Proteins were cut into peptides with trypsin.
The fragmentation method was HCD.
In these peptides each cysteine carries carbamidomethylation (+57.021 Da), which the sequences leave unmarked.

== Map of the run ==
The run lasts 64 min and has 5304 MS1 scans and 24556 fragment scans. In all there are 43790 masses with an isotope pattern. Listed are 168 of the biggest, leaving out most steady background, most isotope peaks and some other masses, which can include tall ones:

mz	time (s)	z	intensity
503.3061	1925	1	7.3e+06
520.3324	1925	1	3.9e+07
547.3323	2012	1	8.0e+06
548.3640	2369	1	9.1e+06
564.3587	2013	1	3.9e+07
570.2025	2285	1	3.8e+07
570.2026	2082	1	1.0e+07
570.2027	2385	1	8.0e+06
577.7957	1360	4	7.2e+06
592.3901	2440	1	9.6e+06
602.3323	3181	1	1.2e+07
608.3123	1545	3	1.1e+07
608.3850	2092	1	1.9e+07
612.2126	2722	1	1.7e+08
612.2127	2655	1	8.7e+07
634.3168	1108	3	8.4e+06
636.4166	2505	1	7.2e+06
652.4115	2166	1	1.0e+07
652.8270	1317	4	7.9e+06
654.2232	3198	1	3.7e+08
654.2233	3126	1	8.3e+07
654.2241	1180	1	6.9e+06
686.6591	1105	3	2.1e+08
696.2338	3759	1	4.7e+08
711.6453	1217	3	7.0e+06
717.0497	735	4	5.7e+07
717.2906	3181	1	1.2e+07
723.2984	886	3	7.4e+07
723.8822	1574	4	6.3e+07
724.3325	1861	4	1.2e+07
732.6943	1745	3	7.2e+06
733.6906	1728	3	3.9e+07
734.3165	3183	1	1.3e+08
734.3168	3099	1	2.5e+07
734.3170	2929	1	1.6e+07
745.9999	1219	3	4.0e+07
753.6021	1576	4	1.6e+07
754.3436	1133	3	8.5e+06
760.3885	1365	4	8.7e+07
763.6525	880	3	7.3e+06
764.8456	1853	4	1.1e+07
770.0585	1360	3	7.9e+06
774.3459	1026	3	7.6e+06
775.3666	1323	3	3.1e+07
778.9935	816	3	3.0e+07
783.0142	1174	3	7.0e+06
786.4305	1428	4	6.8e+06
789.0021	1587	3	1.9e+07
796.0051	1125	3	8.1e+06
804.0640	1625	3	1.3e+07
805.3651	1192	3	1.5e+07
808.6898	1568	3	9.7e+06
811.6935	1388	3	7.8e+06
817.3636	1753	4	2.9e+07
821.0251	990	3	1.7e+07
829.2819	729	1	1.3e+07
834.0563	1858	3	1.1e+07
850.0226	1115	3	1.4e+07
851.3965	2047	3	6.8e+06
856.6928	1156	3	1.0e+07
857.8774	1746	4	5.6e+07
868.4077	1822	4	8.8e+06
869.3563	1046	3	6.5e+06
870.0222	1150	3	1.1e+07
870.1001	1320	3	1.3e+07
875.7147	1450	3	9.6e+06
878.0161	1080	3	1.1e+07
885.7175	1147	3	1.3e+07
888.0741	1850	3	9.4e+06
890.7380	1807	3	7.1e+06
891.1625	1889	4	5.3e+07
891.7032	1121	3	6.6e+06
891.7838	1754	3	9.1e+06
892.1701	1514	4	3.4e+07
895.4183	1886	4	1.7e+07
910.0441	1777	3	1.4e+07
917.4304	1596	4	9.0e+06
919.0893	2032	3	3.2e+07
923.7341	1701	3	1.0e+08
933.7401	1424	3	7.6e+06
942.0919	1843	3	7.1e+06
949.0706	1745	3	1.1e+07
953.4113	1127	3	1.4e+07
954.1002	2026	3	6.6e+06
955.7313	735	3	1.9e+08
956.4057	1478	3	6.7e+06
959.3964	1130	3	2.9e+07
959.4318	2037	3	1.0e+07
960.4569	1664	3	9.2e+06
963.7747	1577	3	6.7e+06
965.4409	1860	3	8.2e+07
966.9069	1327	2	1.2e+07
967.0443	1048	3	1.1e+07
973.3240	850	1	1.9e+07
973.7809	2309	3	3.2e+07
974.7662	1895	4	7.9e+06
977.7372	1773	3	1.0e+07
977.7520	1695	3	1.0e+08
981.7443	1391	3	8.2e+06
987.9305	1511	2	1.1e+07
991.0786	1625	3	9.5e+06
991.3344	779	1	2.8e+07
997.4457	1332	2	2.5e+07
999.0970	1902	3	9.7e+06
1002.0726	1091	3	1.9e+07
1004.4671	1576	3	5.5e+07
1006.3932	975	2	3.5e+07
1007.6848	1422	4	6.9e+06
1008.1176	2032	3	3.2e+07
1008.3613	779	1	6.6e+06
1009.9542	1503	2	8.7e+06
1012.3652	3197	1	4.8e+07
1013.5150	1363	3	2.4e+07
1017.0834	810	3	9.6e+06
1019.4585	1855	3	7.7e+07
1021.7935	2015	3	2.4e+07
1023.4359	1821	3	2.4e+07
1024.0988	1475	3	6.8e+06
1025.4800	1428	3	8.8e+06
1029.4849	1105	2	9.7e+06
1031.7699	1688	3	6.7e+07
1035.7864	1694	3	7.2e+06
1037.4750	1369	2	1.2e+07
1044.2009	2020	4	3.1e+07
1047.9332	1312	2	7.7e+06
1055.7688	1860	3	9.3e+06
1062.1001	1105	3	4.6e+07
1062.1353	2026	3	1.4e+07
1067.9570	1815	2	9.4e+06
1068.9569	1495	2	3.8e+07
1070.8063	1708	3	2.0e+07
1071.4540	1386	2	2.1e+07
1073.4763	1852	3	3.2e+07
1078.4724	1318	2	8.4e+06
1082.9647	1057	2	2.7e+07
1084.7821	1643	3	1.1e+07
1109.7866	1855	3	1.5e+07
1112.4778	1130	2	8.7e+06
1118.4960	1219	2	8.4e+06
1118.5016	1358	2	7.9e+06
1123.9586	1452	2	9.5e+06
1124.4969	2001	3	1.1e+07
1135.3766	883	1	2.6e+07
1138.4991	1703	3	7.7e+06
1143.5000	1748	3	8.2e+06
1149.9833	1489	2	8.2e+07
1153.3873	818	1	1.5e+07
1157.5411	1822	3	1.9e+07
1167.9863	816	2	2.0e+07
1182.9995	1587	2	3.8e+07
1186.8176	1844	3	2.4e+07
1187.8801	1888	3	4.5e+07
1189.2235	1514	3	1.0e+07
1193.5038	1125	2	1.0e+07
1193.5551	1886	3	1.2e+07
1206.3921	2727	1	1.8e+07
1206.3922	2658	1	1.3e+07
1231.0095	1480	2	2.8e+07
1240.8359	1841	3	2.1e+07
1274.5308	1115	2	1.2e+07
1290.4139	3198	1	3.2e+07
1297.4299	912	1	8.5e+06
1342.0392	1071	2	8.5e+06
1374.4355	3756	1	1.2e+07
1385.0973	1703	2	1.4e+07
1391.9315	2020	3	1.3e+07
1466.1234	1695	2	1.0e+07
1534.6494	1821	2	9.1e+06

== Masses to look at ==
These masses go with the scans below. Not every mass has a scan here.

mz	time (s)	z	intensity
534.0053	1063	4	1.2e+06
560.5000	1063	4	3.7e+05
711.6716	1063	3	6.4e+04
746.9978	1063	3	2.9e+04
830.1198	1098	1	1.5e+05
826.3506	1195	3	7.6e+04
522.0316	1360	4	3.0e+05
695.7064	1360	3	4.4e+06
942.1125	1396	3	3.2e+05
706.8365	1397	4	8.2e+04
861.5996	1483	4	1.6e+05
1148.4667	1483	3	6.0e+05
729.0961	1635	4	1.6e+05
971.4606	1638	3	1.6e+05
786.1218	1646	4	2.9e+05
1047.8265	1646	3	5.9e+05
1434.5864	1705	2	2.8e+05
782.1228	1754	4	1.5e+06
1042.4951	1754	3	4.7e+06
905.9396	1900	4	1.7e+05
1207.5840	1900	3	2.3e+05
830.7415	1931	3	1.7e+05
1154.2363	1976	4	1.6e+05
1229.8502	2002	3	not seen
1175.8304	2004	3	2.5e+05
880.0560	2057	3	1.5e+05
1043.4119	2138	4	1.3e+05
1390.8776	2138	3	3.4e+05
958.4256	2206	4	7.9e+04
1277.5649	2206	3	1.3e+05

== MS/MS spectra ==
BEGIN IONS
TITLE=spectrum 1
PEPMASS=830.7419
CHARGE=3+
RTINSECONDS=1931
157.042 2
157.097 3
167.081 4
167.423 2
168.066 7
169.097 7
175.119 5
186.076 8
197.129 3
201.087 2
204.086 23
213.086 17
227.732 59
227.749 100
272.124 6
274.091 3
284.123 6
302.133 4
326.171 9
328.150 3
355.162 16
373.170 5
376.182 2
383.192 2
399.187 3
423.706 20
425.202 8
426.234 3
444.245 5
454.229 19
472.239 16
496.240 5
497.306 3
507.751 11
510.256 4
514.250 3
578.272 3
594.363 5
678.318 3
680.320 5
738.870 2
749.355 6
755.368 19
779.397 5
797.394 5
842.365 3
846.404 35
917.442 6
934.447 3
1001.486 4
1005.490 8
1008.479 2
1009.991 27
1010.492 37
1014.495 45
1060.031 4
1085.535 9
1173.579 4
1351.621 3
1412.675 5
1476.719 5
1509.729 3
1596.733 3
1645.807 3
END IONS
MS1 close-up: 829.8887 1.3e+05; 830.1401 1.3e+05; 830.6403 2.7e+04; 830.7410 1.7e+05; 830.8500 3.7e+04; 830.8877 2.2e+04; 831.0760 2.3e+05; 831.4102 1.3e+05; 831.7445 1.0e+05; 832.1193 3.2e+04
Best candidate: AAETVPDLPSPPTEAPAPASNTSNR
Confidence: high, 99%
Could also be: nothing close
Fragment assignments: y1 (175.119), y6 (678.318), y7 (749.355), y8 (846.404), y8^2+ (423.706), y9 (917.442), y10 (1014.495), y10^2+ (507.751), y11 (1085.535), y14 (1412.675), y15 (1509.729), y15^2+ (755.368), y20^2+ (1009.991), b3 (272.124), b4 (373.170), b5 (472.239), b15 (1476.719), y20-NH3^2+ (1001.486), b4-H2O (355.162), b5-H2O (454.229), b8-H2O (779.397), a5 (444.245), int(AP) (169.097), int(VP) (197.129), int(AE) (201.087), int(PD) (213.086), int(AET-H2O) (284.123), int(AET) (302.133), int(PDL) (326.171), int(PTE) (328.150), int(SPPT) (383.192), int(PTEA) (399.187), int(PPTE) (425.202), int(PPTEA) (496.240), int(PDLPS) (510.256), y20^2+ 13C (1010.492)

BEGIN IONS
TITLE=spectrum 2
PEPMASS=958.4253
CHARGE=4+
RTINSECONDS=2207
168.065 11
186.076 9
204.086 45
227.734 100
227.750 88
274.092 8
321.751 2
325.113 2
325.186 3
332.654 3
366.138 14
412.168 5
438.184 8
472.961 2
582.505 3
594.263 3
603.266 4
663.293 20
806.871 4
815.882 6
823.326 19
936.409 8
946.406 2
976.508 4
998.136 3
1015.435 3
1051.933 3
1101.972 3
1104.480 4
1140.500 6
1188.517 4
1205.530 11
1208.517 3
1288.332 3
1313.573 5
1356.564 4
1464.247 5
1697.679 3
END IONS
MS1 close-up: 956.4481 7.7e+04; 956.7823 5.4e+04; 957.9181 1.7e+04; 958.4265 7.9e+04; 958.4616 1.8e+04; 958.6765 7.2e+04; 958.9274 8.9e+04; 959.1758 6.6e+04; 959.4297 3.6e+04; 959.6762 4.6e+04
Best candidate: VGSQGSDLDSSATPINTVDVNNESSSEGFICPQCMK
Confidence: fairly high, 90%
Could also be: nothing close
Fragment assignments: y3 (438.184), y5 (663.293), y6 (823.326), y6^2+ (412.168), y7 (936.409), y9 (1140.500), y11 (1356.564), y21^2+ (1208.517), y23^2+ (1313.573), b10 (946.406), b12 (1104.480), b13 (1205.530), b11-H2O (1015.435), b13-NH3 (1188.517), int(PIN) (325.186)

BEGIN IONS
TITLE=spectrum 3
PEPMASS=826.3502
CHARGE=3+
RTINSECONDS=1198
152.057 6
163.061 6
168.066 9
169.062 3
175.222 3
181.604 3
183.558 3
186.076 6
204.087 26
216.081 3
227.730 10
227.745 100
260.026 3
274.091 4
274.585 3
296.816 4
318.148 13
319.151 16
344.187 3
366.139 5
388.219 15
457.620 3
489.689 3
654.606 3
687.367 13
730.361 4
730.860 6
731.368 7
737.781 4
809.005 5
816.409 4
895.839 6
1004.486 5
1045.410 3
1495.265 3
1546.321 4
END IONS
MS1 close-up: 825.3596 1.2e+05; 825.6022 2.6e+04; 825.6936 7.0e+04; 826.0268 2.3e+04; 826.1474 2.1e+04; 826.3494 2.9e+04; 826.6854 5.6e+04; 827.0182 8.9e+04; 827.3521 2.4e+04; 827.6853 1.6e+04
Best candidate: EGDDVSHTSQGCAESTEPTTPSGK
Confidence: low, 60%
Could also be: nothing close
Fragment assignments: y4 (388.219), y7 (687.367), y7^2+ (344.187), y8 (816.409), y10 (1004.486), b17^2+ (895.839), b20^2+ (1045.410), b2-H2O (169.062)

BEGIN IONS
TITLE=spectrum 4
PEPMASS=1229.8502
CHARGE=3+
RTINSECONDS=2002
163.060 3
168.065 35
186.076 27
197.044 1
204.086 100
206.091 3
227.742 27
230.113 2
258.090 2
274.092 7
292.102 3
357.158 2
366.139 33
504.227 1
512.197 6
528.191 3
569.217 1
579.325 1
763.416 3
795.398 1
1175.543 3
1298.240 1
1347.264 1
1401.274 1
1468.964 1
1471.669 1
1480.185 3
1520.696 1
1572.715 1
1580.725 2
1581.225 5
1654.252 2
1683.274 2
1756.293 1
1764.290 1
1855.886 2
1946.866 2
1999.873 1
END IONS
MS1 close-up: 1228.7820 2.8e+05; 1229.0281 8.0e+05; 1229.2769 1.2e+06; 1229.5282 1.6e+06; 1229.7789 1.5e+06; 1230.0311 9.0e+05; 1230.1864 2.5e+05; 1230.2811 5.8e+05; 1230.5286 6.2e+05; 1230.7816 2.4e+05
Best candidate: no peptide assigned

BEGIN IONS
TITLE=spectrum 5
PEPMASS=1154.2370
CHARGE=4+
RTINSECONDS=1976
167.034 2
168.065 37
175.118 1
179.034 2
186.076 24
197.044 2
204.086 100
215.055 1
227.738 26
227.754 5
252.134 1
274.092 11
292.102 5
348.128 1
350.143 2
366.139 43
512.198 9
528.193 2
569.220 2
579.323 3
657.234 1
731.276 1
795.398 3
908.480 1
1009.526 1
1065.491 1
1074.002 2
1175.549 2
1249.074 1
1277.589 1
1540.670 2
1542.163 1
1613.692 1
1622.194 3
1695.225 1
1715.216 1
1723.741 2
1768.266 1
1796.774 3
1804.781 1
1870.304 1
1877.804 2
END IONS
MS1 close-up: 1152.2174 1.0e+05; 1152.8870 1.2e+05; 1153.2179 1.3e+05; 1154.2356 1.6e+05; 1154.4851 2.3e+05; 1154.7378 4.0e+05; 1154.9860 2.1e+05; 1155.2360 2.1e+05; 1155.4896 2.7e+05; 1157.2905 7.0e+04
Best candidate: LEDFNYNN[+2465.8937]QTITDQIYR via the M+1 peak
Confidence: fairly high, 90%
Could also be: nothing close
Fragment assignments: y1 (175.118), y4 (579.323), y6 (795.398), y7 (908.480), y8 (1009.526), oxonium HexNAc-2H2O (168.065), oxonium HexNAc-H2O (186.076), oxonium HexNAc (204.086), oxonium NeuAc-H2O (274.092), oxonium NeuAc (292.102), oxonium HexHexNAc (366.139), oxonium HexHexNAcFuc (512.198), oxonium Hex2HexNAc (528.193), oxonium HexHexNAcNeuAc (657.234), Y0^2+ (1074.002), Y1^2+ (1175.549)

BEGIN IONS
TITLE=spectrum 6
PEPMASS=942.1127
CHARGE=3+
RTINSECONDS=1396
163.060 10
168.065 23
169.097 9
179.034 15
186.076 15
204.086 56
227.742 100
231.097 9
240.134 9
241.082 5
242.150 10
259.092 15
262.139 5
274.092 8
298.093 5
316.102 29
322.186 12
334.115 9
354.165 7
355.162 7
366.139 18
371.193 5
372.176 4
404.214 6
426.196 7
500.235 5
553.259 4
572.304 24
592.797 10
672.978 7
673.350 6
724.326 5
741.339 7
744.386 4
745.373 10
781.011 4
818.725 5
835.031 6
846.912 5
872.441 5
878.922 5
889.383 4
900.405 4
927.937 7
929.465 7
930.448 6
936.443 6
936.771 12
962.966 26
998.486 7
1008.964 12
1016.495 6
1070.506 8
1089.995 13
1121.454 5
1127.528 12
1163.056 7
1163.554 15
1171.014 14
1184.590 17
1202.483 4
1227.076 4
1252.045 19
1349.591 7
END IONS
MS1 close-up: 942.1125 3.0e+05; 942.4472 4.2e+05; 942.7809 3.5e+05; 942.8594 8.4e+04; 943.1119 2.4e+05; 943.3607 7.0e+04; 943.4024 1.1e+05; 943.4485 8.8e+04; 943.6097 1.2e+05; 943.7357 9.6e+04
Best candidate: EELQANGSAPAADKEEPASGGAATPAAADK
Confidence: high, 99%
Could also be: nothing close
Fragment assignments: y2 (262.139), y4 (404.214), y6 (572.304), y7 (673.350), y8 (744.386), y10 (872.441), y11 (929.465), y12 (1016.495), y14 (1184.590), y14^2+ (592.797), y19^2+ (878.922), y21^2+ (962.966), y22^2+ (998.486), y24^2+ (1070.506), y25^2+ (1127.528), y26^2+ (1163.056), y27^2+ (1227.076), b2 (259.092), b3 (372.176), b4 (500.235), b9 (900.405), b2-H2O (241.082), b3-H2O (354.165), b5-H2O (553.259), b7-H2O (724.326), a2 (231.097), p-NH3^3+ (936.443), int(APA) (240.134), int(PAAD) (355.162), int(ELQ) (371.193), int(PAAAD) (426.196), p-NH3^3+ 13C (936.771), y26^2+ 13C (1163.554)

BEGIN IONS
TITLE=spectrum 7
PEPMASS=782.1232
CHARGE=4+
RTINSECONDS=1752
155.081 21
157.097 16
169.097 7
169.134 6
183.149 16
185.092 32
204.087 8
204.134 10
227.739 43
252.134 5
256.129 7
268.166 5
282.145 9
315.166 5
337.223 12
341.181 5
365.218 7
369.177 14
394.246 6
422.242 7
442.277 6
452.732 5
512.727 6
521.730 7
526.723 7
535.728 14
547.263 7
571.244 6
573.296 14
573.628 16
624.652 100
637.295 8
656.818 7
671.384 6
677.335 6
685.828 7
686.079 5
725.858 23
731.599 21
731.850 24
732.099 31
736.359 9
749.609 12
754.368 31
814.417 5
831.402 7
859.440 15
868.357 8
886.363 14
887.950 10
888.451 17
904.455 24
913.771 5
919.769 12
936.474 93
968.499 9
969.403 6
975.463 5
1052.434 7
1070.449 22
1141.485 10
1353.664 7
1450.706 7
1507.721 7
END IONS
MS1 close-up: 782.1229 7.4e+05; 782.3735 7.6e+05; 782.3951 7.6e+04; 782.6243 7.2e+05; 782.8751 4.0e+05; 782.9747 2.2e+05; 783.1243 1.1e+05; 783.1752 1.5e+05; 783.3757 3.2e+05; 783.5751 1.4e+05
Best candidate: [+42.0106]-AAPSPSGGGGSGGGGGTPGPIGPPASGHPAVSSMQGK
Confidence: fairly high, 90%
Could also be: nothing close
Fragment assignments: y2 (204.134), y6 (637.295), y7 (736.359), y9 (904.455), y9^2+ (452.732), y14 (1353.664), y14^2+ (677.335), y15 (1450.706), y15^2+ (725.858), y16 (1507.721), y16^2+ (754.368), y18^2+ (859.440), y18^3+ (573.296), y19^2+ (887.950), y20^2+ (936.474), y20^3+ (624.652), y33^3+ (919.769), b2 (185.092), b3 (282.145), b4 (369.177), y3-NH3 (315.166), a2 (157.097), a4 (341.181), int(PG) (155.081), int(AP) (169.097), int(PGP) (252.134), int(APS) (256.129), int(GPI) (268.166), int(PGPI) (365.218), int(PGPIG) (422.242), int(PPASGH) (547.263), y18^3+ 13C (573.628), y19^2+ 13C (888.451)

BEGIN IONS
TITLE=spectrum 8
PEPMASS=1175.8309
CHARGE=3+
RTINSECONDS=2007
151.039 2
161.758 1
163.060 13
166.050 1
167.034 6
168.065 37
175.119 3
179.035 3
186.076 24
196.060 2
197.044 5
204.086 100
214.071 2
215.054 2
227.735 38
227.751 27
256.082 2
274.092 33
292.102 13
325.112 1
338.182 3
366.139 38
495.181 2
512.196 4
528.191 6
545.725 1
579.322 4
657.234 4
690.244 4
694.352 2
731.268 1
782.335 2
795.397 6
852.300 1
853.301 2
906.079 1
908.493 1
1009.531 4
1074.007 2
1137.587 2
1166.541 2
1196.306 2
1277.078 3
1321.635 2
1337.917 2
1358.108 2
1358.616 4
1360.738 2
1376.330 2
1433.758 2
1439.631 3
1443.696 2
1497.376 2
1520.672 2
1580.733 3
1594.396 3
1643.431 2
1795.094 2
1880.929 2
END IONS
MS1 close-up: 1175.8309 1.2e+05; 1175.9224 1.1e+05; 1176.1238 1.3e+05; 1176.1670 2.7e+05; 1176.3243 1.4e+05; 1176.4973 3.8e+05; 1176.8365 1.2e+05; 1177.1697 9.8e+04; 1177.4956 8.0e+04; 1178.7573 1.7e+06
Best candidate: LEDFNYNNQTITDQIYR with an N-glycan of about 1378 Da, composition not settled
Confidence: fairly high, 90%
Could also be: nothing close
Fragment assignments: y1 (175.119), y2 (338.182), y4 (579.322), y5 (694.352), y6 (795.397), y8 (1009.531), y9 (1137.587), b6 (782.335), oxonium HexNAc-2H2O (168.065), oxonium HexNAc-H2O (186.076), oxonium HexNAc (204.086), oxonium HexHexNAc (366.139), oxonium Hex2HexNAc (528.191), Y0^2+ (1074.007), Y2^2+ (1277.078), Y3^2+ (1358.108), Y3^2+ 13C (1358.616)

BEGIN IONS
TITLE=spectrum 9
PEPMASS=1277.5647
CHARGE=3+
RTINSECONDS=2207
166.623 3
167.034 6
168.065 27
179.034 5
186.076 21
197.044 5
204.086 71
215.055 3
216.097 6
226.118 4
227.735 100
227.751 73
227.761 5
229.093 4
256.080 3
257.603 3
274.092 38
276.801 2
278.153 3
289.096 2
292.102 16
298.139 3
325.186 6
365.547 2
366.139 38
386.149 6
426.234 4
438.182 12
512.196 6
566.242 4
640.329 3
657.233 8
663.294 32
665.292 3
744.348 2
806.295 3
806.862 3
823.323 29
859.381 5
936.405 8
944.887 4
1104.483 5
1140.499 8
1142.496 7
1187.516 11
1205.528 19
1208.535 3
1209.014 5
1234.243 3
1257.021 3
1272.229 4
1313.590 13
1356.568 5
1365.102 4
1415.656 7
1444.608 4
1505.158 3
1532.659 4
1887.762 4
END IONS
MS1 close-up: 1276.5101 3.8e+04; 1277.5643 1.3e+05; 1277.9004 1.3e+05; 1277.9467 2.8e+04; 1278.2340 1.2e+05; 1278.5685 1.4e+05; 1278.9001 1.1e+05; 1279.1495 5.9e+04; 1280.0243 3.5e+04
The same neutral mass as scan 2, at another charge and at about the same time. Recurring here: scan 2's b13, y3, y5, y6, y7, y9, y11 and y23^2+.
Best candidate: VGSQGSDLDSSATPINTVDVNNESSSEGFICPQCMK
Confidence: fairly high, 90%
Could also be: nothing close
Fragment assignments: y2 (278.153), y3 (438.182), y4 (566.242), y5 (663.294), y6 (823.323), y7 (936.405), y9 (1140.499), y11 (1356.568), y16 (1887.762), y23^2+ (1313.590), b8 (744.348), b9 (859.381), b12 (1104.483), b13 (1205.528), b15 (1415.656), y6-NH3 (806.295), y20-H2O^2+ (1142.496), b3-H2O (226.118), b13-H2O (1187.516), int(PIN) (325.186), int(CPQ) (386.149), int(TPIN) (426.234), int(PINTVD) (640.329)

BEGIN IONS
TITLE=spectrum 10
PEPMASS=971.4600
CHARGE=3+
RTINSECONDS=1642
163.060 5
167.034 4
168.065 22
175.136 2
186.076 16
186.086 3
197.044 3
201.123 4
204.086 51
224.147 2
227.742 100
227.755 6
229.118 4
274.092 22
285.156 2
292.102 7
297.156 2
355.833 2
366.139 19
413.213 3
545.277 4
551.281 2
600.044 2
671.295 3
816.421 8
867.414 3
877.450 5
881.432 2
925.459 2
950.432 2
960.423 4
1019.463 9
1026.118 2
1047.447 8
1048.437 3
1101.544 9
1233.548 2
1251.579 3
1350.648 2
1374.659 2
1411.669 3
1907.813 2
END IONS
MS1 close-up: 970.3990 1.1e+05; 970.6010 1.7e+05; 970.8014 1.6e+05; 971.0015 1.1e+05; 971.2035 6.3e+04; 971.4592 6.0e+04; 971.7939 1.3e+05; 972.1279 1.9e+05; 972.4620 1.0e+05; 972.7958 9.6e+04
Best candidate: EVLGQQGYIGHGGDPSSEPTSPASTPSTR
Confidence: low, 60%
Could also be: nothing close
Fragment assignments: y8 (816.421), y11 (1101.544), y11^2+ (551.281), y21^2+ (1019.463), b2 (229.118), b14 (1411.669), y20-NH3 (1907.813), a2 (201.123)

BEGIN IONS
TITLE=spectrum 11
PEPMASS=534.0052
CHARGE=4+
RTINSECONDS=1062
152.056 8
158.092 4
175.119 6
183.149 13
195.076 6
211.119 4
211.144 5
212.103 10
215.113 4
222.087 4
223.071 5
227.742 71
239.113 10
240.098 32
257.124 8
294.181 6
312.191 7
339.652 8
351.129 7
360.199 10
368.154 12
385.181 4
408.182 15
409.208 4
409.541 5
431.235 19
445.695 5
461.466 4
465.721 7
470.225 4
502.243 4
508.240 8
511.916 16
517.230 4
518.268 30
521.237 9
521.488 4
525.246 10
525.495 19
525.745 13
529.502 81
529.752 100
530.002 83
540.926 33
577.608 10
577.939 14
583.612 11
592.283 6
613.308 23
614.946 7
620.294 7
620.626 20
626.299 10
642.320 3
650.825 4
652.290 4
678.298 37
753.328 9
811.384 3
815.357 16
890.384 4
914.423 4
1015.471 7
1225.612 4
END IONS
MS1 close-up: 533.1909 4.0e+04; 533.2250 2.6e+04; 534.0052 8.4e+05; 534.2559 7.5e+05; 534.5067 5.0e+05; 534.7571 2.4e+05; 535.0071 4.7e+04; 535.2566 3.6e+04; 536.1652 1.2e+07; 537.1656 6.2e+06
Best candidate: QQQQSGNHPITVHCSAGAGR
Confidence: high, 99%
Could also be: nothing close
Fragment assignments: y1 (175.119), y4 (360.199), y5 (431.235), y6 (518.268), y7 (678.298), y7^2+ (339.652), y8 (815.357), y8^2+ (408.182), y9 (914.423), y10 (1015.471), y10^2+ (508.240), y12 (1225.612), y12^2+ (613.308), y12^3+ (409.208), y15^3+ (511.916), y16^3+ (540.926), y17^3+ (583.612), y18^3+ (626.299), b2 (257.124), b3 (385.181), y1-NH3 (158.092), y2-NH3 (215.113), b2-H2O (239.113), b2-NH3 (240.098), b3-NH3 (368.154), b7-H2O (753.328), b8-H2O (890.384), b8-H2O^2+ (445.695), b12-H2O^2+ (650.825), p-H2O^4+ (529.502), p-NH3^4+ (529.752), int(PI-CO) (183.149), int(PI) (211.144), int(PIT-H2O) (294.181), int(PIT) (312.191), y12^3+ 13C (409.541), p-NH3^4+ 13C (530.002)

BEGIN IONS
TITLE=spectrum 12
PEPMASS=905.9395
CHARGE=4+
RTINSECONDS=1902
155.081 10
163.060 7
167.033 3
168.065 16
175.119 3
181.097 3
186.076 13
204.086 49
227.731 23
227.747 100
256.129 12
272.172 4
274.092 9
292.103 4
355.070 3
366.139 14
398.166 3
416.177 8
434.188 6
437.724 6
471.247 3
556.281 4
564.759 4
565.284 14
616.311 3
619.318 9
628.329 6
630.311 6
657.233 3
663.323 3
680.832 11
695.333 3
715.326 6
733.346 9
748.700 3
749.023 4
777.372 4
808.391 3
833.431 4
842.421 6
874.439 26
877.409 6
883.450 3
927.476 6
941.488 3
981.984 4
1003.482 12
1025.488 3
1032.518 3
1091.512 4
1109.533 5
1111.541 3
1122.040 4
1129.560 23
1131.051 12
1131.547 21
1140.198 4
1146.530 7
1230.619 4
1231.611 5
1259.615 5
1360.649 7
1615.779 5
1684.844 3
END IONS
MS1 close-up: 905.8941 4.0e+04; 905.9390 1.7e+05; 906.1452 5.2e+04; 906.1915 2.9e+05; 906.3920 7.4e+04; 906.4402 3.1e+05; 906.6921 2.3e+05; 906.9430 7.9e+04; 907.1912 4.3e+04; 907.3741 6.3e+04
Best candidate: SGTSTPTTPGSTAITPGTPPSYSSRTPGTPGTPSYPR via the M+1 peak
Confidence: fairly high, 90%
Could also be: nothing close
Fragment assignments: y1 (175.119), y2 (272.172), y5 (619.318), y8 (874.439), y8^2+ (437.724), y10 (1032.518), y11 (1129.560), y11^2+ (565.284), y12 (1230.619), b5 (434.188), b8 (733.346), b13 (1146.530), b14 (1259.615), b15 (1360.649), b18 (1615.779), y11-H2O (1111.541), y11-H2O^2+ (556.281), y22-NH3^2+ (1122.040), b5-H2O (416.177), b8-H2O (715.326), a14 (1231.611), int(TPG) (256.129)

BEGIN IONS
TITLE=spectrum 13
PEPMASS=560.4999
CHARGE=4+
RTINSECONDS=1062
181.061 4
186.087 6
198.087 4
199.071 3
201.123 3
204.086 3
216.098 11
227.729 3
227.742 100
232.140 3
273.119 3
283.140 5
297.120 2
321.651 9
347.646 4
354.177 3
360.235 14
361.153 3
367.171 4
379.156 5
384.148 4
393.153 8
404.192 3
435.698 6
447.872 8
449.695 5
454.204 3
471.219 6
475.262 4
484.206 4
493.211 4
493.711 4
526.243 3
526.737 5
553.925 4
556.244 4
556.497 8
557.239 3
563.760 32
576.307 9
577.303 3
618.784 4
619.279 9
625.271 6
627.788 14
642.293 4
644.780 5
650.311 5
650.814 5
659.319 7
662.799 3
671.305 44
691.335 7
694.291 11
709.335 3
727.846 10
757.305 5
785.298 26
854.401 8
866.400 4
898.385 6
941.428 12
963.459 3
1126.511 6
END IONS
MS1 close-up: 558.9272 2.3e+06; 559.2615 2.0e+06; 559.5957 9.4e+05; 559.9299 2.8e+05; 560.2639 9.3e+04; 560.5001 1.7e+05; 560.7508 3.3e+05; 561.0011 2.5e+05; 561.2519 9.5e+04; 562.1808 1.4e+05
Best candidate: ATGHSGGGCISQGQSYDTDKGR
Confidence: high, 99%
Could also be: nothing close
Fragment assignments: y2 (232.140), y3 (360.235), y4 (475.262), y5 (576.307), y6 (691.335), y7 (854.401), y8 (941.428), y8^2+ (471.219), y10 (1126.511), y10^2+ (563.760), y11^2+ (627.788), y12^2+ (671.305), y12^3+ (447.872), y13^2+ (727.846), b4 (367.171), b5 (454.204), b8 (625.271), b9 (785.298), b9^2+ (393.153), b10 (898.385), b10^2+ (449.695), b11^2+ (493.211), b12^2+ (557.239), y9-H2O^2+ (526.243), y9-NH3^2+ (526.737), y11-H2O^2+ (618.784), y11-NH3^2+ (619.279), b9-H2O^2+ (384.148), b11-H2O^2+ (484.206), a9 (757.305), p-NH3^4+ (556.244), int(QG) (186.087), int(SQ-H2O) (198.087), int(IS) (201.123), int(SQ) (216.098), int(SQG) (273.119), int(CIS) (361.153), b11^2+ 13C (493.711), p-NH3^4+ 13C (556.497)

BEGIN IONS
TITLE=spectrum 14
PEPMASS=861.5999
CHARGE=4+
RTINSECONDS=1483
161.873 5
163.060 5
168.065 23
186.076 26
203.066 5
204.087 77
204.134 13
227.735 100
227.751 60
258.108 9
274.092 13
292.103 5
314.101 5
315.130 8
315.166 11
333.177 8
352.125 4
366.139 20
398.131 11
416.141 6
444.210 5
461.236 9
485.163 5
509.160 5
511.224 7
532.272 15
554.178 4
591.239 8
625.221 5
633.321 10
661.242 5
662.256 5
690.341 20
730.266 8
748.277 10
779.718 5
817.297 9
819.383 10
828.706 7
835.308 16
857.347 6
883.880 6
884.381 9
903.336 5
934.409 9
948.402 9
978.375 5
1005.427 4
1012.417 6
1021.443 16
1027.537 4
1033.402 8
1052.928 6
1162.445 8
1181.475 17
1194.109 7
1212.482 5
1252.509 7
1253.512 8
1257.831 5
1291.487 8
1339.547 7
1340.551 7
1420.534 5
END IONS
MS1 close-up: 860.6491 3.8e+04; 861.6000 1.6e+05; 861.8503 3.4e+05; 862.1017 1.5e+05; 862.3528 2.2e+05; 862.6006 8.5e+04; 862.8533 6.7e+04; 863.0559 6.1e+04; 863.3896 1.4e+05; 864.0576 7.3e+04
Best candidate: EGGGDSSASSPTEEEQEQGEISACSDEGTAQEGK
Confidence: high, 99%
Could also be: nothing close
Fragment assignments: y2 (204.134), y3 (333.177), y4 (461.236), y5 (532.272), y6 (633.321), y7 (690.341), y8 (819.383), y9 (934.409), y10 (1021.443), y10^2+ (511.224), y11 (1181.475), y11^2+ (591.239), y12 (1252.509), y13 (1339.547), y17^2+ (883.880), y18^2+ (948.402), y19^2+ (1012.417), b5 (416.141), b8 (661.242), b9 (748.277), b10 (835.308), b12 (1033.402), b13 (1162.445), b14 (1291.487), b15 (1420.534), y3-H2O (315.166), y4-NH3 (444.210), b5-H2O (398.131), b6-H2O (485.163), b9-H2O (730.266), b10-H2O (817.297), p-NH3^4+ (857.347), int(EQG) (315.130), y17^2+ 13C (884.381), y12 13C (1253.512), y13 13C (1340.551)

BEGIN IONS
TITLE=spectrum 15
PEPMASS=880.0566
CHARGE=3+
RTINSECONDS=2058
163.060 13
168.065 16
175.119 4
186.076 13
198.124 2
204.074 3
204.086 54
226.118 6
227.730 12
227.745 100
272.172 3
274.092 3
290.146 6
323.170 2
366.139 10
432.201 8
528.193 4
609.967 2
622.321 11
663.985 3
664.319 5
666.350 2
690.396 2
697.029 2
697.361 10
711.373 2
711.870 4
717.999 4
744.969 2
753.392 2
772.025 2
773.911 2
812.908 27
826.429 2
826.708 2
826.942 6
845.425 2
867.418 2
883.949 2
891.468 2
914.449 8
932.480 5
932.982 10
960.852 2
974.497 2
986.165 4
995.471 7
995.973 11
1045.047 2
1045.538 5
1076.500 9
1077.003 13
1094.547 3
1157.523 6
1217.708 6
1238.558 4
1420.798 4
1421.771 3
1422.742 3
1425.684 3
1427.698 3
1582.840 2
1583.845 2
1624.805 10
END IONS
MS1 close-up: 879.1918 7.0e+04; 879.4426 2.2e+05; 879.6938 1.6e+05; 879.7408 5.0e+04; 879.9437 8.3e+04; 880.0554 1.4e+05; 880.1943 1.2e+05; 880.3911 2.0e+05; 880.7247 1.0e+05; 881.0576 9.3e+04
Best candidate: FFHVN[+1216.4229]SSAFLPR
Confidence: fairly high, 90%
Could also be: nothing close
Fragment assignments: y1 (175.119), y2 (272.172), y6 (690.396), y8 (891.468), b3 (432.201), oxonium HexNAc-2H2O (168.065), oxonium HexNAc-H2O (186.076), oxonium HexNAc (204.086), oxonium HexHexNAc (366.139), oxonium Hex2HexNAc (528.193), Y2^3+ (609.967), Y3^3+ (663.985), Y0^2+ (711.373), Y4^3+ (717.999), Y5^3+ (772.025), Y1^2+ (812.908), Y2^2+ (914.449), Y3^2+ (995.471), Y4^2+ (1076.500), Y5^2+ (1157.523), Y1 (1624.805), Y3^3+ 13C (664.319), Y3^2+ 13C (995.973), Y4^2+ 13C (1077.003)

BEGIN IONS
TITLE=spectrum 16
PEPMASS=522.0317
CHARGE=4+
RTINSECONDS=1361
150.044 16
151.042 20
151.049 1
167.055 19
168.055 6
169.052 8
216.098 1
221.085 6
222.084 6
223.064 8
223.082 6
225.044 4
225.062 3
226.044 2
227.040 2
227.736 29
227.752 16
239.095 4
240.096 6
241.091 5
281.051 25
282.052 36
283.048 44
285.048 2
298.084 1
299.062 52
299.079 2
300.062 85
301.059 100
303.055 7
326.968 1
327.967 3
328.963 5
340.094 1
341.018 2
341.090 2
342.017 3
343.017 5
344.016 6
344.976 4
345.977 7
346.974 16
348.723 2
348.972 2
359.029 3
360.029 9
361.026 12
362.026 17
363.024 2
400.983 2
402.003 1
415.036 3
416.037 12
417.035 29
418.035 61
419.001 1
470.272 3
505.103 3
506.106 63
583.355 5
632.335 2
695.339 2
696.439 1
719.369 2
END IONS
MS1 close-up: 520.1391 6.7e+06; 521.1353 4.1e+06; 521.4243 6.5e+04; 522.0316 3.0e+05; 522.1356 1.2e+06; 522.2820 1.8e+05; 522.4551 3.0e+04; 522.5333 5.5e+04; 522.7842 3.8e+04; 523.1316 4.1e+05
Best candidate: KAAAQLLQSQAQQSGAQQTK
Confidence: fairly high, 90%
Could also be: nothing close
Fragment assignments: y6 (632.335), y7 (719.369), y13^2+ (695.339), b5 (470.272), b6 (583.355), b7 (696.439), b7^2+ (348.723)

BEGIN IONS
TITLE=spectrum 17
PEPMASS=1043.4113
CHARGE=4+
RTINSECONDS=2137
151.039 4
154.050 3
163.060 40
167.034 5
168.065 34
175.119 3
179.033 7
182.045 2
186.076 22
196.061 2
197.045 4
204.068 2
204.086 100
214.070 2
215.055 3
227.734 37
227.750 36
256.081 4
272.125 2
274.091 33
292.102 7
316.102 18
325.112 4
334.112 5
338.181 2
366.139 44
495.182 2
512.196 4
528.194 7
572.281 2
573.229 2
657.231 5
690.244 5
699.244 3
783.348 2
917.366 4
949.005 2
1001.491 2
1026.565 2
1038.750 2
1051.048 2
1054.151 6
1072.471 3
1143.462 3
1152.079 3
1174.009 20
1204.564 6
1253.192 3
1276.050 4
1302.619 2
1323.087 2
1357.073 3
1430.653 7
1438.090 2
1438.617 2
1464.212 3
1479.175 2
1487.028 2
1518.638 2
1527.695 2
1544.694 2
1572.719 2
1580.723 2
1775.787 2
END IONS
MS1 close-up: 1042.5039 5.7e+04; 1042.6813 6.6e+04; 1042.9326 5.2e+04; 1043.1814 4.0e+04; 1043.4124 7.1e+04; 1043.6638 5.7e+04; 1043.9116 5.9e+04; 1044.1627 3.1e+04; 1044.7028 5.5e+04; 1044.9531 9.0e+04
Best candidate: AAEDWTENPEPFNASFYR, glycosylated (about 2027 Da of glycan, composition uncertain)
Confidence: fairly high, 90%
Could also be: nothing close
Fragment assignments: y1 (175.119), y2 (338.181), y4 (572.281), y8 (1001.491), b3 (272.125), b5 (573.229), b8 (917.366), b10 (1143.462), oxonium HexNAc-2H2O (168.065), oxonium HexNAc-H2O (186.076), oxonium HexNAc (204.086), oxonium HexHexNAc (366.139), oxonium Hex2HexNAc (528.194), Y0^2+ (1072.471), Y1^2+ (1174.009), Y5^2+ (1518.638)

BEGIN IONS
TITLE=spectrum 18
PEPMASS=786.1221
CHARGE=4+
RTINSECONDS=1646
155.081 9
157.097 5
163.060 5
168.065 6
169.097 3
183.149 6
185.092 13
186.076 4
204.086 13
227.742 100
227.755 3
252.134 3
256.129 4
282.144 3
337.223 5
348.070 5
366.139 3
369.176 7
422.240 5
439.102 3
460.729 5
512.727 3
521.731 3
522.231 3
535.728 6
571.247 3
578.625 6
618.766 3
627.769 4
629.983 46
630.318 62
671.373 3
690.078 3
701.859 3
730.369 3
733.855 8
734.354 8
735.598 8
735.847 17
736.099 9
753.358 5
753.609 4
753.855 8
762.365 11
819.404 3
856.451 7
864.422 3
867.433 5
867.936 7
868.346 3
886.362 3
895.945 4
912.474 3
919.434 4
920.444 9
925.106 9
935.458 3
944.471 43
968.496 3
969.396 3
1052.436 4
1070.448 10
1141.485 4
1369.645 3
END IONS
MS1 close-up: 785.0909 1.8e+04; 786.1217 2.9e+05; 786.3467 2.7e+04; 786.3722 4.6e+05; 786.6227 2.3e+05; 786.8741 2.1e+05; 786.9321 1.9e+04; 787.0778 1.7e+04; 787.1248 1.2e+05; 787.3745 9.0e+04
Against scan 7, the neutral mass is about 16.00 Da heavier. The peaks in common include that scan's b2, b3 and b4. Moved by the same mass, divided by the ion's charge: scan 7's y9 to 920.444, y9^2+ to 460.729, y14 to 1369.645, y15^2+ to 733.855, y16^2+ to 762.365.
Best candidate: [+42.0106]-AAPSPSGGGGSGGGGGTPGPIGPPASGHPAVSSM[+15.9949]QGK
Confidence: fairly high, 90%
Could also be: nothing close
Fragment assignments: y9 (920.444), y9^2+ (460.729), y14 (1369.645), y15^2+ (733.855), y16^2+ (762.365), y18^2+ (867.433), y18^3+ (578.625), y19^2+ (895.945), y20^2+ (944.471), y20^3+ (629.983), y33^3+ (925.106), b2 (185.092), b3 (282.144), b4 (369.176), y7-H2O (734.354), y9-CH4SO (856.451), y15-CH4SO^2+ (701.859), y16-CH4SO^2+ (730.369), y16-H2O^2+ (753.358), y16-NH3^2+ (753.855), y20-CH4SO^2+ (912.474), y20-H2O^2+ (935.458), a2 (157.097), int(PGP) (252.134), int(APS) (256.129), int(PGPIG) (422.240), y20^3+ 13C (630.318), y18^2+ 13C (867.936)

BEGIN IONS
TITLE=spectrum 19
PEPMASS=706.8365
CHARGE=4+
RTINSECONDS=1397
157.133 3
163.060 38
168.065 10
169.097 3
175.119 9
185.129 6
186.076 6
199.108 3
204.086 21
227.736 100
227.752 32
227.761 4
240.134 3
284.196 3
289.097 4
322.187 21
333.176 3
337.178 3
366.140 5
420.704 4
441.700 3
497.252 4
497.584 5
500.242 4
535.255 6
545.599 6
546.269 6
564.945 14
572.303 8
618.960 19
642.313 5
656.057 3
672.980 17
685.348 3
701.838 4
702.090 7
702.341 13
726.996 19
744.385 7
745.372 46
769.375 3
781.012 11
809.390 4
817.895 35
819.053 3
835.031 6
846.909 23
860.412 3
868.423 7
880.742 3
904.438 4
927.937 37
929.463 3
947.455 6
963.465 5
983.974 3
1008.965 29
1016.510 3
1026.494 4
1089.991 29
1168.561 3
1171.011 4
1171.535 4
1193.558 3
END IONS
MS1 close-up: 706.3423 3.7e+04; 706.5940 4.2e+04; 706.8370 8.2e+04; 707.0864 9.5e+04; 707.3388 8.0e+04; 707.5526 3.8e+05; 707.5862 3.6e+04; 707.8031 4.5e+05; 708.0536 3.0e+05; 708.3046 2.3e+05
Same neutral mass as scan 6, in a different charge state and at about the same time. The peaks in common include scan 6's y6, y8, y11 and y12.
Best candidate: EELQANGSAPAADKEEPASGGAATPAAADK
Confidence: fairly high, 90%
Could also be: nothing close
Fragment assignments: y3 (333.176), y6 (572.303), y7^2+ (337.178), y8 (744.385), y11 (929.463), y12 (1016.510), y21^3+ (642.313), p-H2O^4+ (702.341)

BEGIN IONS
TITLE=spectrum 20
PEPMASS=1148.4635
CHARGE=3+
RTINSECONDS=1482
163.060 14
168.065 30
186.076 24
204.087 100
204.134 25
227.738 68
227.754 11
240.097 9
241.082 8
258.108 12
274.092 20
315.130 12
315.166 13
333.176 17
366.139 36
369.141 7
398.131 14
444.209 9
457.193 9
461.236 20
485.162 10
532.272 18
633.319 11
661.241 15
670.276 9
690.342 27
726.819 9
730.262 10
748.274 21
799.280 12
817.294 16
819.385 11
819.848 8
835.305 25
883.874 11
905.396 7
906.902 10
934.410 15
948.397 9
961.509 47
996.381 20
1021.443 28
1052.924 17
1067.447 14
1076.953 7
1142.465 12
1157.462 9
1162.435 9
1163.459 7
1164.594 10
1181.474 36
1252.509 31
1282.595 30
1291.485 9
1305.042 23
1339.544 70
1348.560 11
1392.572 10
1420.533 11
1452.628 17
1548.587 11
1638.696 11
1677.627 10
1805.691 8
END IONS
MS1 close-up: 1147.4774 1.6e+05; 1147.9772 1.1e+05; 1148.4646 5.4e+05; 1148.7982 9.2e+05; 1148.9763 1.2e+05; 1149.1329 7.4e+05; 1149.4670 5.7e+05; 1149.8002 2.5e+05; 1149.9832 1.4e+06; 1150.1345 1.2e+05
The same neutral mass as scan 14, at another charge and at about the same time. The peaks in common include scan 14's y8, y9, y10, y11, y12, y13, y17^2+ and y18^2+.
Best candidate: EGGGDSSASSPTEEEQEQGEISACSDEGTAQEGK
Confidence: high, 99%
Could also be: nothing close
Fragment assignments: y2 (204.134), y3 (333.176), y4 (461.236), y5 (532.272), y6 (633.319), y7 (690.342), y8 (819.385), y9 (934.410), y10 (1021.443), y11 (1181.474), y12 (1252.509), y13 (1339.544), y13^2+ (670.276), y14 (1452.628), y14^2+ (726.819), y16 (1638.696), y16^2+ (819.848), y17^2+ (883.874), y18^2+ (948.397), y20^2+ (1076.953), y24^2+ (1305.042), y25^2+ (1348.560), b8 (661.241), b9 (748.274), b10 (835.305), b14 (1291.485), b15 (1420.533), b16 (1548.587), b17 (1677.627), b18 (1805.691), y3-H2O (315.166), y4-NH3 (444.209), y11-H2O (1163.459), b5-H2O (398.131), b6-H2O (485.162), b9-H2O (730.262), b10-H2O (817.294), p-H2O^3+ (1142.465), int(EQ-H2O) (240.097), int(EQ) (258.108), int(EQG) (315.130), int(PTEE) (457.193)

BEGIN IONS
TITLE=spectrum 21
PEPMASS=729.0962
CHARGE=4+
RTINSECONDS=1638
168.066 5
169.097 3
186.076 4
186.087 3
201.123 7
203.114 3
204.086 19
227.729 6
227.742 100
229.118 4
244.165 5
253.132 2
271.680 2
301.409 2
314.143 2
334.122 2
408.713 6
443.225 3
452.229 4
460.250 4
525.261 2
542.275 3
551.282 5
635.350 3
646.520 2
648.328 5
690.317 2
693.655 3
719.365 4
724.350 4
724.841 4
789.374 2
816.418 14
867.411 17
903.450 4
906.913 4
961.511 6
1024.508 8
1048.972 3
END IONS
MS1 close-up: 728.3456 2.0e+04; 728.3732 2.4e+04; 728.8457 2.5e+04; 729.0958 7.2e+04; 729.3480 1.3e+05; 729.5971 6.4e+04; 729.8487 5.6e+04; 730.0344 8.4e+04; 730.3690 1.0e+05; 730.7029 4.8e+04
Best candidate: EVLGQQGYIGHGGDPSSEPTSPASTPSTR via the M+1 peak
Confidence: fairly high, 90%
Could also be: nothing close
Fragment assignments: y4 (460.250), y6 (648.328), y7 (719.365), y8 (816.418), y8^2+ (408.713), y9 (903.450), y9^2+ (452.229), y11^2+ (551.282), b2 (229.118), b21^2+ (1048.972), y4-NH3 (443.225), y11-H2O^2+ (542.275), b16-H2O^2+ (789.374), a2 (201.123), int(GQQ) (314.143)

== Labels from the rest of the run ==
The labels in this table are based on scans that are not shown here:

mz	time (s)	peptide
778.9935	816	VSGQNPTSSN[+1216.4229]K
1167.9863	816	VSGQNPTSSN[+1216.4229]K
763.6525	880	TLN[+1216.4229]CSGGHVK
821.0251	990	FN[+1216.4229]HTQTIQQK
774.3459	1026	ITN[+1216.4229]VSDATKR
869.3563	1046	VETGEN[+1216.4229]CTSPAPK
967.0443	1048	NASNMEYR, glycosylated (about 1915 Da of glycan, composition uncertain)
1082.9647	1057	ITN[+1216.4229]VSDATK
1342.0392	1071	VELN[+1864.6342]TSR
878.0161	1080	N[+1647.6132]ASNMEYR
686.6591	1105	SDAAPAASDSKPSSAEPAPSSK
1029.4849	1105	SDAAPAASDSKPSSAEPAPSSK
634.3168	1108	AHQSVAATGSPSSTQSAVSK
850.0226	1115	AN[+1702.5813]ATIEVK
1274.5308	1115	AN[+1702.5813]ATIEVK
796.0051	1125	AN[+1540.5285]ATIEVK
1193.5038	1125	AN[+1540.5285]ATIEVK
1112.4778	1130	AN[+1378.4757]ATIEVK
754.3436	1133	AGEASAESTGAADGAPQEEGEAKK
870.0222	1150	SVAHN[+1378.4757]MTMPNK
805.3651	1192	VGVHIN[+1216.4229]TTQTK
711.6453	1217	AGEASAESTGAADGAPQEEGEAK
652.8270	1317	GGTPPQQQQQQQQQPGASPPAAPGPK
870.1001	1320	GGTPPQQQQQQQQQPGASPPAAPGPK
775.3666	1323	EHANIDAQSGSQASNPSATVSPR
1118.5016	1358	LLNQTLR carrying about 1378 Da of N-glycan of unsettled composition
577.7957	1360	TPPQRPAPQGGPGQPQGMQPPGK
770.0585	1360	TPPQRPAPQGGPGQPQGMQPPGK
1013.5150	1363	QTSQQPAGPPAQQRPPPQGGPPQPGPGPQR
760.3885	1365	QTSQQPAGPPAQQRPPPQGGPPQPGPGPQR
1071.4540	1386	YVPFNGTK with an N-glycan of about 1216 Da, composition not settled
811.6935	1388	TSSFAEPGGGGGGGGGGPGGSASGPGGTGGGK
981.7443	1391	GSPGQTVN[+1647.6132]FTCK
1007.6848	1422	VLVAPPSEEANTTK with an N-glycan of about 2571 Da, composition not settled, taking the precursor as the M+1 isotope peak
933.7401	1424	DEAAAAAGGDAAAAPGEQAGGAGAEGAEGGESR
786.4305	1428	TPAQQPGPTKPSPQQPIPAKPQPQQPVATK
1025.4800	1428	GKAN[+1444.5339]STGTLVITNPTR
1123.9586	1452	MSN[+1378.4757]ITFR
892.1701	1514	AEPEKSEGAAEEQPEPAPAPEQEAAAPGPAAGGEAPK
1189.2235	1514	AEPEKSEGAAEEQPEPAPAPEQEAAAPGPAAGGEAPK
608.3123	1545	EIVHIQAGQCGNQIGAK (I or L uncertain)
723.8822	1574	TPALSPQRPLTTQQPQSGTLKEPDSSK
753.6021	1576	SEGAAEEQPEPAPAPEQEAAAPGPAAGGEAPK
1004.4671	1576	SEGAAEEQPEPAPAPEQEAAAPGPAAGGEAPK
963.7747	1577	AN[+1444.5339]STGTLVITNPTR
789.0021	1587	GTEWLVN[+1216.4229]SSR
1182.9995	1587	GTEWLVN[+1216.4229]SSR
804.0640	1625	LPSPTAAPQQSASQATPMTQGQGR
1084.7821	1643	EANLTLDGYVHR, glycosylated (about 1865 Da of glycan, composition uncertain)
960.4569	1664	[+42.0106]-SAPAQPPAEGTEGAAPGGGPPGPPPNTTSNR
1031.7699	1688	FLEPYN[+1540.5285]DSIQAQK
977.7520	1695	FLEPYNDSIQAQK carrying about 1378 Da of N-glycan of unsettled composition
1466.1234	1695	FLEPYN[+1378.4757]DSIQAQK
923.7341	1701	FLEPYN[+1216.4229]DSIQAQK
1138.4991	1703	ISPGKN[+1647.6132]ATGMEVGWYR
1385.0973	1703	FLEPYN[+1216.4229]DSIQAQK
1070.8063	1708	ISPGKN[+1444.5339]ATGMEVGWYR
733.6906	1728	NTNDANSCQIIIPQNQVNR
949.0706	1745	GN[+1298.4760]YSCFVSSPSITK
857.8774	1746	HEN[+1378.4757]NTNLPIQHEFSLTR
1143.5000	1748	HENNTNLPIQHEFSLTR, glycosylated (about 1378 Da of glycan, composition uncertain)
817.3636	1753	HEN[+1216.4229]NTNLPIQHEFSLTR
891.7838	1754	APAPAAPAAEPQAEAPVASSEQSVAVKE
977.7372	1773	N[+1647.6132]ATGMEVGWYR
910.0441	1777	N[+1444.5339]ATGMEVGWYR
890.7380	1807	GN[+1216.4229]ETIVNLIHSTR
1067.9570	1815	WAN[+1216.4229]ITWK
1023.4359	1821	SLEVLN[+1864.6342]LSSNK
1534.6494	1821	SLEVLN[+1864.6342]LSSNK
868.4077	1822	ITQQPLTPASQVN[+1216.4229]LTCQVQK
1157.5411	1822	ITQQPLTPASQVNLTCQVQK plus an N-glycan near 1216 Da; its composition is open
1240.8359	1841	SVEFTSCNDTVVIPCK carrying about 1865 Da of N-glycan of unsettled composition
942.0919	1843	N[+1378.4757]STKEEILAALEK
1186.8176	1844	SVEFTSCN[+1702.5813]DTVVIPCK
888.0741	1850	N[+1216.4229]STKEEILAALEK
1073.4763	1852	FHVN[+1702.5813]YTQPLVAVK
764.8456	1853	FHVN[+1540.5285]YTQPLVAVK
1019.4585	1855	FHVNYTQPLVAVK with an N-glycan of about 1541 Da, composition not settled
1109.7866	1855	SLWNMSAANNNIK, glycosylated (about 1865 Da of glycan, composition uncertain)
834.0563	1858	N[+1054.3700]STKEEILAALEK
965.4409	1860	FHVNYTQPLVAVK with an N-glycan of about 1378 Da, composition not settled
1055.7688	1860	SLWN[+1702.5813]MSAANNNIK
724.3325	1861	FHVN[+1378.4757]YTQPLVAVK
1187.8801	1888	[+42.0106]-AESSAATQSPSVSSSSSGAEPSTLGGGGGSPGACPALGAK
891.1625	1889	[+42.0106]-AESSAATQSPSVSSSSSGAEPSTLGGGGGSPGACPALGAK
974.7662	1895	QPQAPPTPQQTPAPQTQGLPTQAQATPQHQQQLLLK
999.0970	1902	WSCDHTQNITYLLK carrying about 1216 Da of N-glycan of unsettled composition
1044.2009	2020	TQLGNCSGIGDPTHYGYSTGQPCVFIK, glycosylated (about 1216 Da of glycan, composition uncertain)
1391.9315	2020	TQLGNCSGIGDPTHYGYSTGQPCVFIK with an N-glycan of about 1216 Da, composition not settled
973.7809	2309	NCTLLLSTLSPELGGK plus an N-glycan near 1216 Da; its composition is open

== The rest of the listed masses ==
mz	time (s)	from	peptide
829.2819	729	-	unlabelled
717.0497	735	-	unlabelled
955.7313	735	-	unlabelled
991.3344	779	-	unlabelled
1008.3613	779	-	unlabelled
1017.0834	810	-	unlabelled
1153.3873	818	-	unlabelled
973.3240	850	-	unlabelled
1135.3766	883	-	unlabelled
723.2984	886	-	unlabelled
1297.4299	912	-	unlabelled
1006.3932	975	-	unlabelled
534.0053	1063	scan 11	QQQQSGNHPITVHCSAGAGR
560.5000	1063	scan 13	ATGHSGGGCISQGQSYDTDKGR
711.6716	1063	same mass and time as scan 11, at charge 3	QQQQSGNHPITVHCSAGAGR
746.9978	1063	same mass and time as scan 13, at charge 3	ATGHSGGGCISQGQSYDTDKGR
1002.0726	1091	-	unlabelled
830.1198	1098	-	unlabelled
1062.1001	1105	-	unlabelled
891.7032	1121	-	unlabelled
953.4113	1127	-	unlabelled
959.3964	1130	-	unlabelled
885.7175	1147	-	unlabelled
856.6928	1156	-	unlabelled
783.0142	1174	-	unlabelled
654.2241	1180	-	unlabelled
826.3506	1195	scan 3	EGDDVSHTSQGCAESTEPTTPSGK (uncertain)
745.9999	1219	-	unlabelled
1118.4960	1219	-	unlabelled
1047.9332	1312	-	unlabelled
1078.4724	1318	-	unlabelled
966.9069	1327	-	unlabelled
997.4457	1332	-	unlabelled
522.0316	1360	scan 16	KAAAQLLQSQAQQSGAQQTK
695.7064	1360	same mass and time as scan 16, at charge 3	KAAAQLLQSQAQQSGAQQTK
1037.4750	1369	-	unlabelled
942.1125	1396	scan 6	EELQANGSAPAADKEEPASGGAATPAAADK
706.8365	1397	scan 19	EELQANGSAPAADKEEPASGGAATPAAADK
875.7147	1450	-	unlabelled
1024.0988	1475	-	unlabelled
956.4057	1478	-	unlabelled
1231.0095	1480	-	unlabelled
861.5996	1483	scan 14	EGGGDSSASSPTEEEQEQGEISACSDEGTAQEGK
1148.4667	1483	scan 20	EGGGDSSASSPTEEEQEQGEISACSDEGTAQEGK
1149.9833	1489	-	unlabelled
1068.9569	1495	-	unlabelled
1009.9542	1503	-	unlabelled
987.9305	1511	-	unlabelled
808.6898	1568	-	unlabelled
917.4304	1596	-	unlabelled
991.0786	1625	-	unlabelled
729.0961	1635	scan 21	EVLGQQGYIGHGGDPSSEPTSPASTPSTR via the M+1 peak
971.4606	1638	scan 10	EVLGQQGYIGHGGDPSSEPTSPASTPSTR (uncertain)
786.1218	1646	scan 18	[+42.0106]-AAPSPSGGGGSGGGGGTPGPIGPPASGHPAVSSM[+15.9949]QGK
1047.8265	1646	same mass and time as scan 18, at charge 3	[+42.0106]-AAPSPSGGGGSGGGGGTPGPIGPPASGHPAVSSM[+15.9949]QGK
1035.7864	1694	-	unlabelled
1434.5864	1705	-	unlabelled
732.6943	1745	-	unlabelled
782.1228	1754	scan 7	[+42.0106]-AAPSPSGGGGSGGGGGTPGPIGPPASGHPAVSSMQGK
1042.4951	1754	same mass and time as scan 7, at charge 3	[+42.0106]-AAPSPSGGGGSGGGGGTPGPIGPPASGHPAVSSMQGK
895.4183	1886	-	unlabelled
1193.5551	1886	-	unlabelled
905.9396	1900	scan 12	SGTSTPTTPGSTAITPGTPPSYSSRTPGTPGTPSYPR via the M+1 peak
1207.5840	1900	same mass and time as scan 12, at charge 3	SGTSTPTTPGSTAITPGTPPSYSSRTPGTPGTPSYPR via the M+1 peak
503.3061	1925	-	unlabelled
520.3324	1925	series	probably an ethoxylated polymer, in a series 44.026 Da apart in neutral mass
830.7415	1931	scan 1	AAETVPDLPSPPTEAPAPASNTSNR
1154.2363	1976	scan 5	LEDFNYNN[+2465.8937]QTITDQIYR via the M+1 peak
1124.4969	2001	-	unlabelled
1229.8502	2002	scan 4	unlabelled
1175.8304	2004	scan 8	LEDFNYNNQTITDQIYR with an N-glycan of about 1378 Da, composition not settled
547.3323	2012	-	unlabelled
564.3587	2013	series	probably an ethoxylated polymer, in a series 44.026 Da apart in neutral mass
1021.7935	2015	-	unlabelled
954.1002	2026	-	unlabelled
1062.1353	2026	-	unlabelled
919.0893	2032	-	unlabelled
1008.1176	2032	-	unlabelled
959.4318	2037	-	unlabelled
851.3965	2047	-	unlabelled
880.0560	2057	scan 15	FFHVN[+1216.4229]SSAFLPR
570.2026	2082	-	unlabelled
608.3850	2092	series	probably an ethoxylated polymer, in a series 44.026 Da apart in neutral mass
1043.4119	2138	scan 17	AAEDWTENPEPFNASFYR with an N-glycan of about 2027 Da, composition not settled
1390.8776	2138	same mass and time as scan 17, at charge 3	AAEDWTENPEPFNASFYR, glycosylated (about 2027 Da of glycan, composition uncertain)
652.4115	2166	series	probably an ethoxylated polymer, in a series 44.026 Da apart in neutral mass
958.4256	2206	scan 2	VGSQGSDLDSSATPINTVDVNNESSSEGFICPQCMK
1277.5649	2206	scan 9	VGSQGSDLDSSATPINTVDVNNESSSEGFICPQCMK
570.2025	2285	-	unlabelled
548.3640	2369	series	probably an ethoxylated polymer, in a series 44.026 Da apart in neutral mass
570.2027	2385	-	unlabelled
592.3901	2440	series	probably an ethoxylated polymer, in a series 44.026 Da apart in neutral mass
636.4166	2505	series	probably an ethoxylated polymer, in a series 44.026 Da apart in neutral mass
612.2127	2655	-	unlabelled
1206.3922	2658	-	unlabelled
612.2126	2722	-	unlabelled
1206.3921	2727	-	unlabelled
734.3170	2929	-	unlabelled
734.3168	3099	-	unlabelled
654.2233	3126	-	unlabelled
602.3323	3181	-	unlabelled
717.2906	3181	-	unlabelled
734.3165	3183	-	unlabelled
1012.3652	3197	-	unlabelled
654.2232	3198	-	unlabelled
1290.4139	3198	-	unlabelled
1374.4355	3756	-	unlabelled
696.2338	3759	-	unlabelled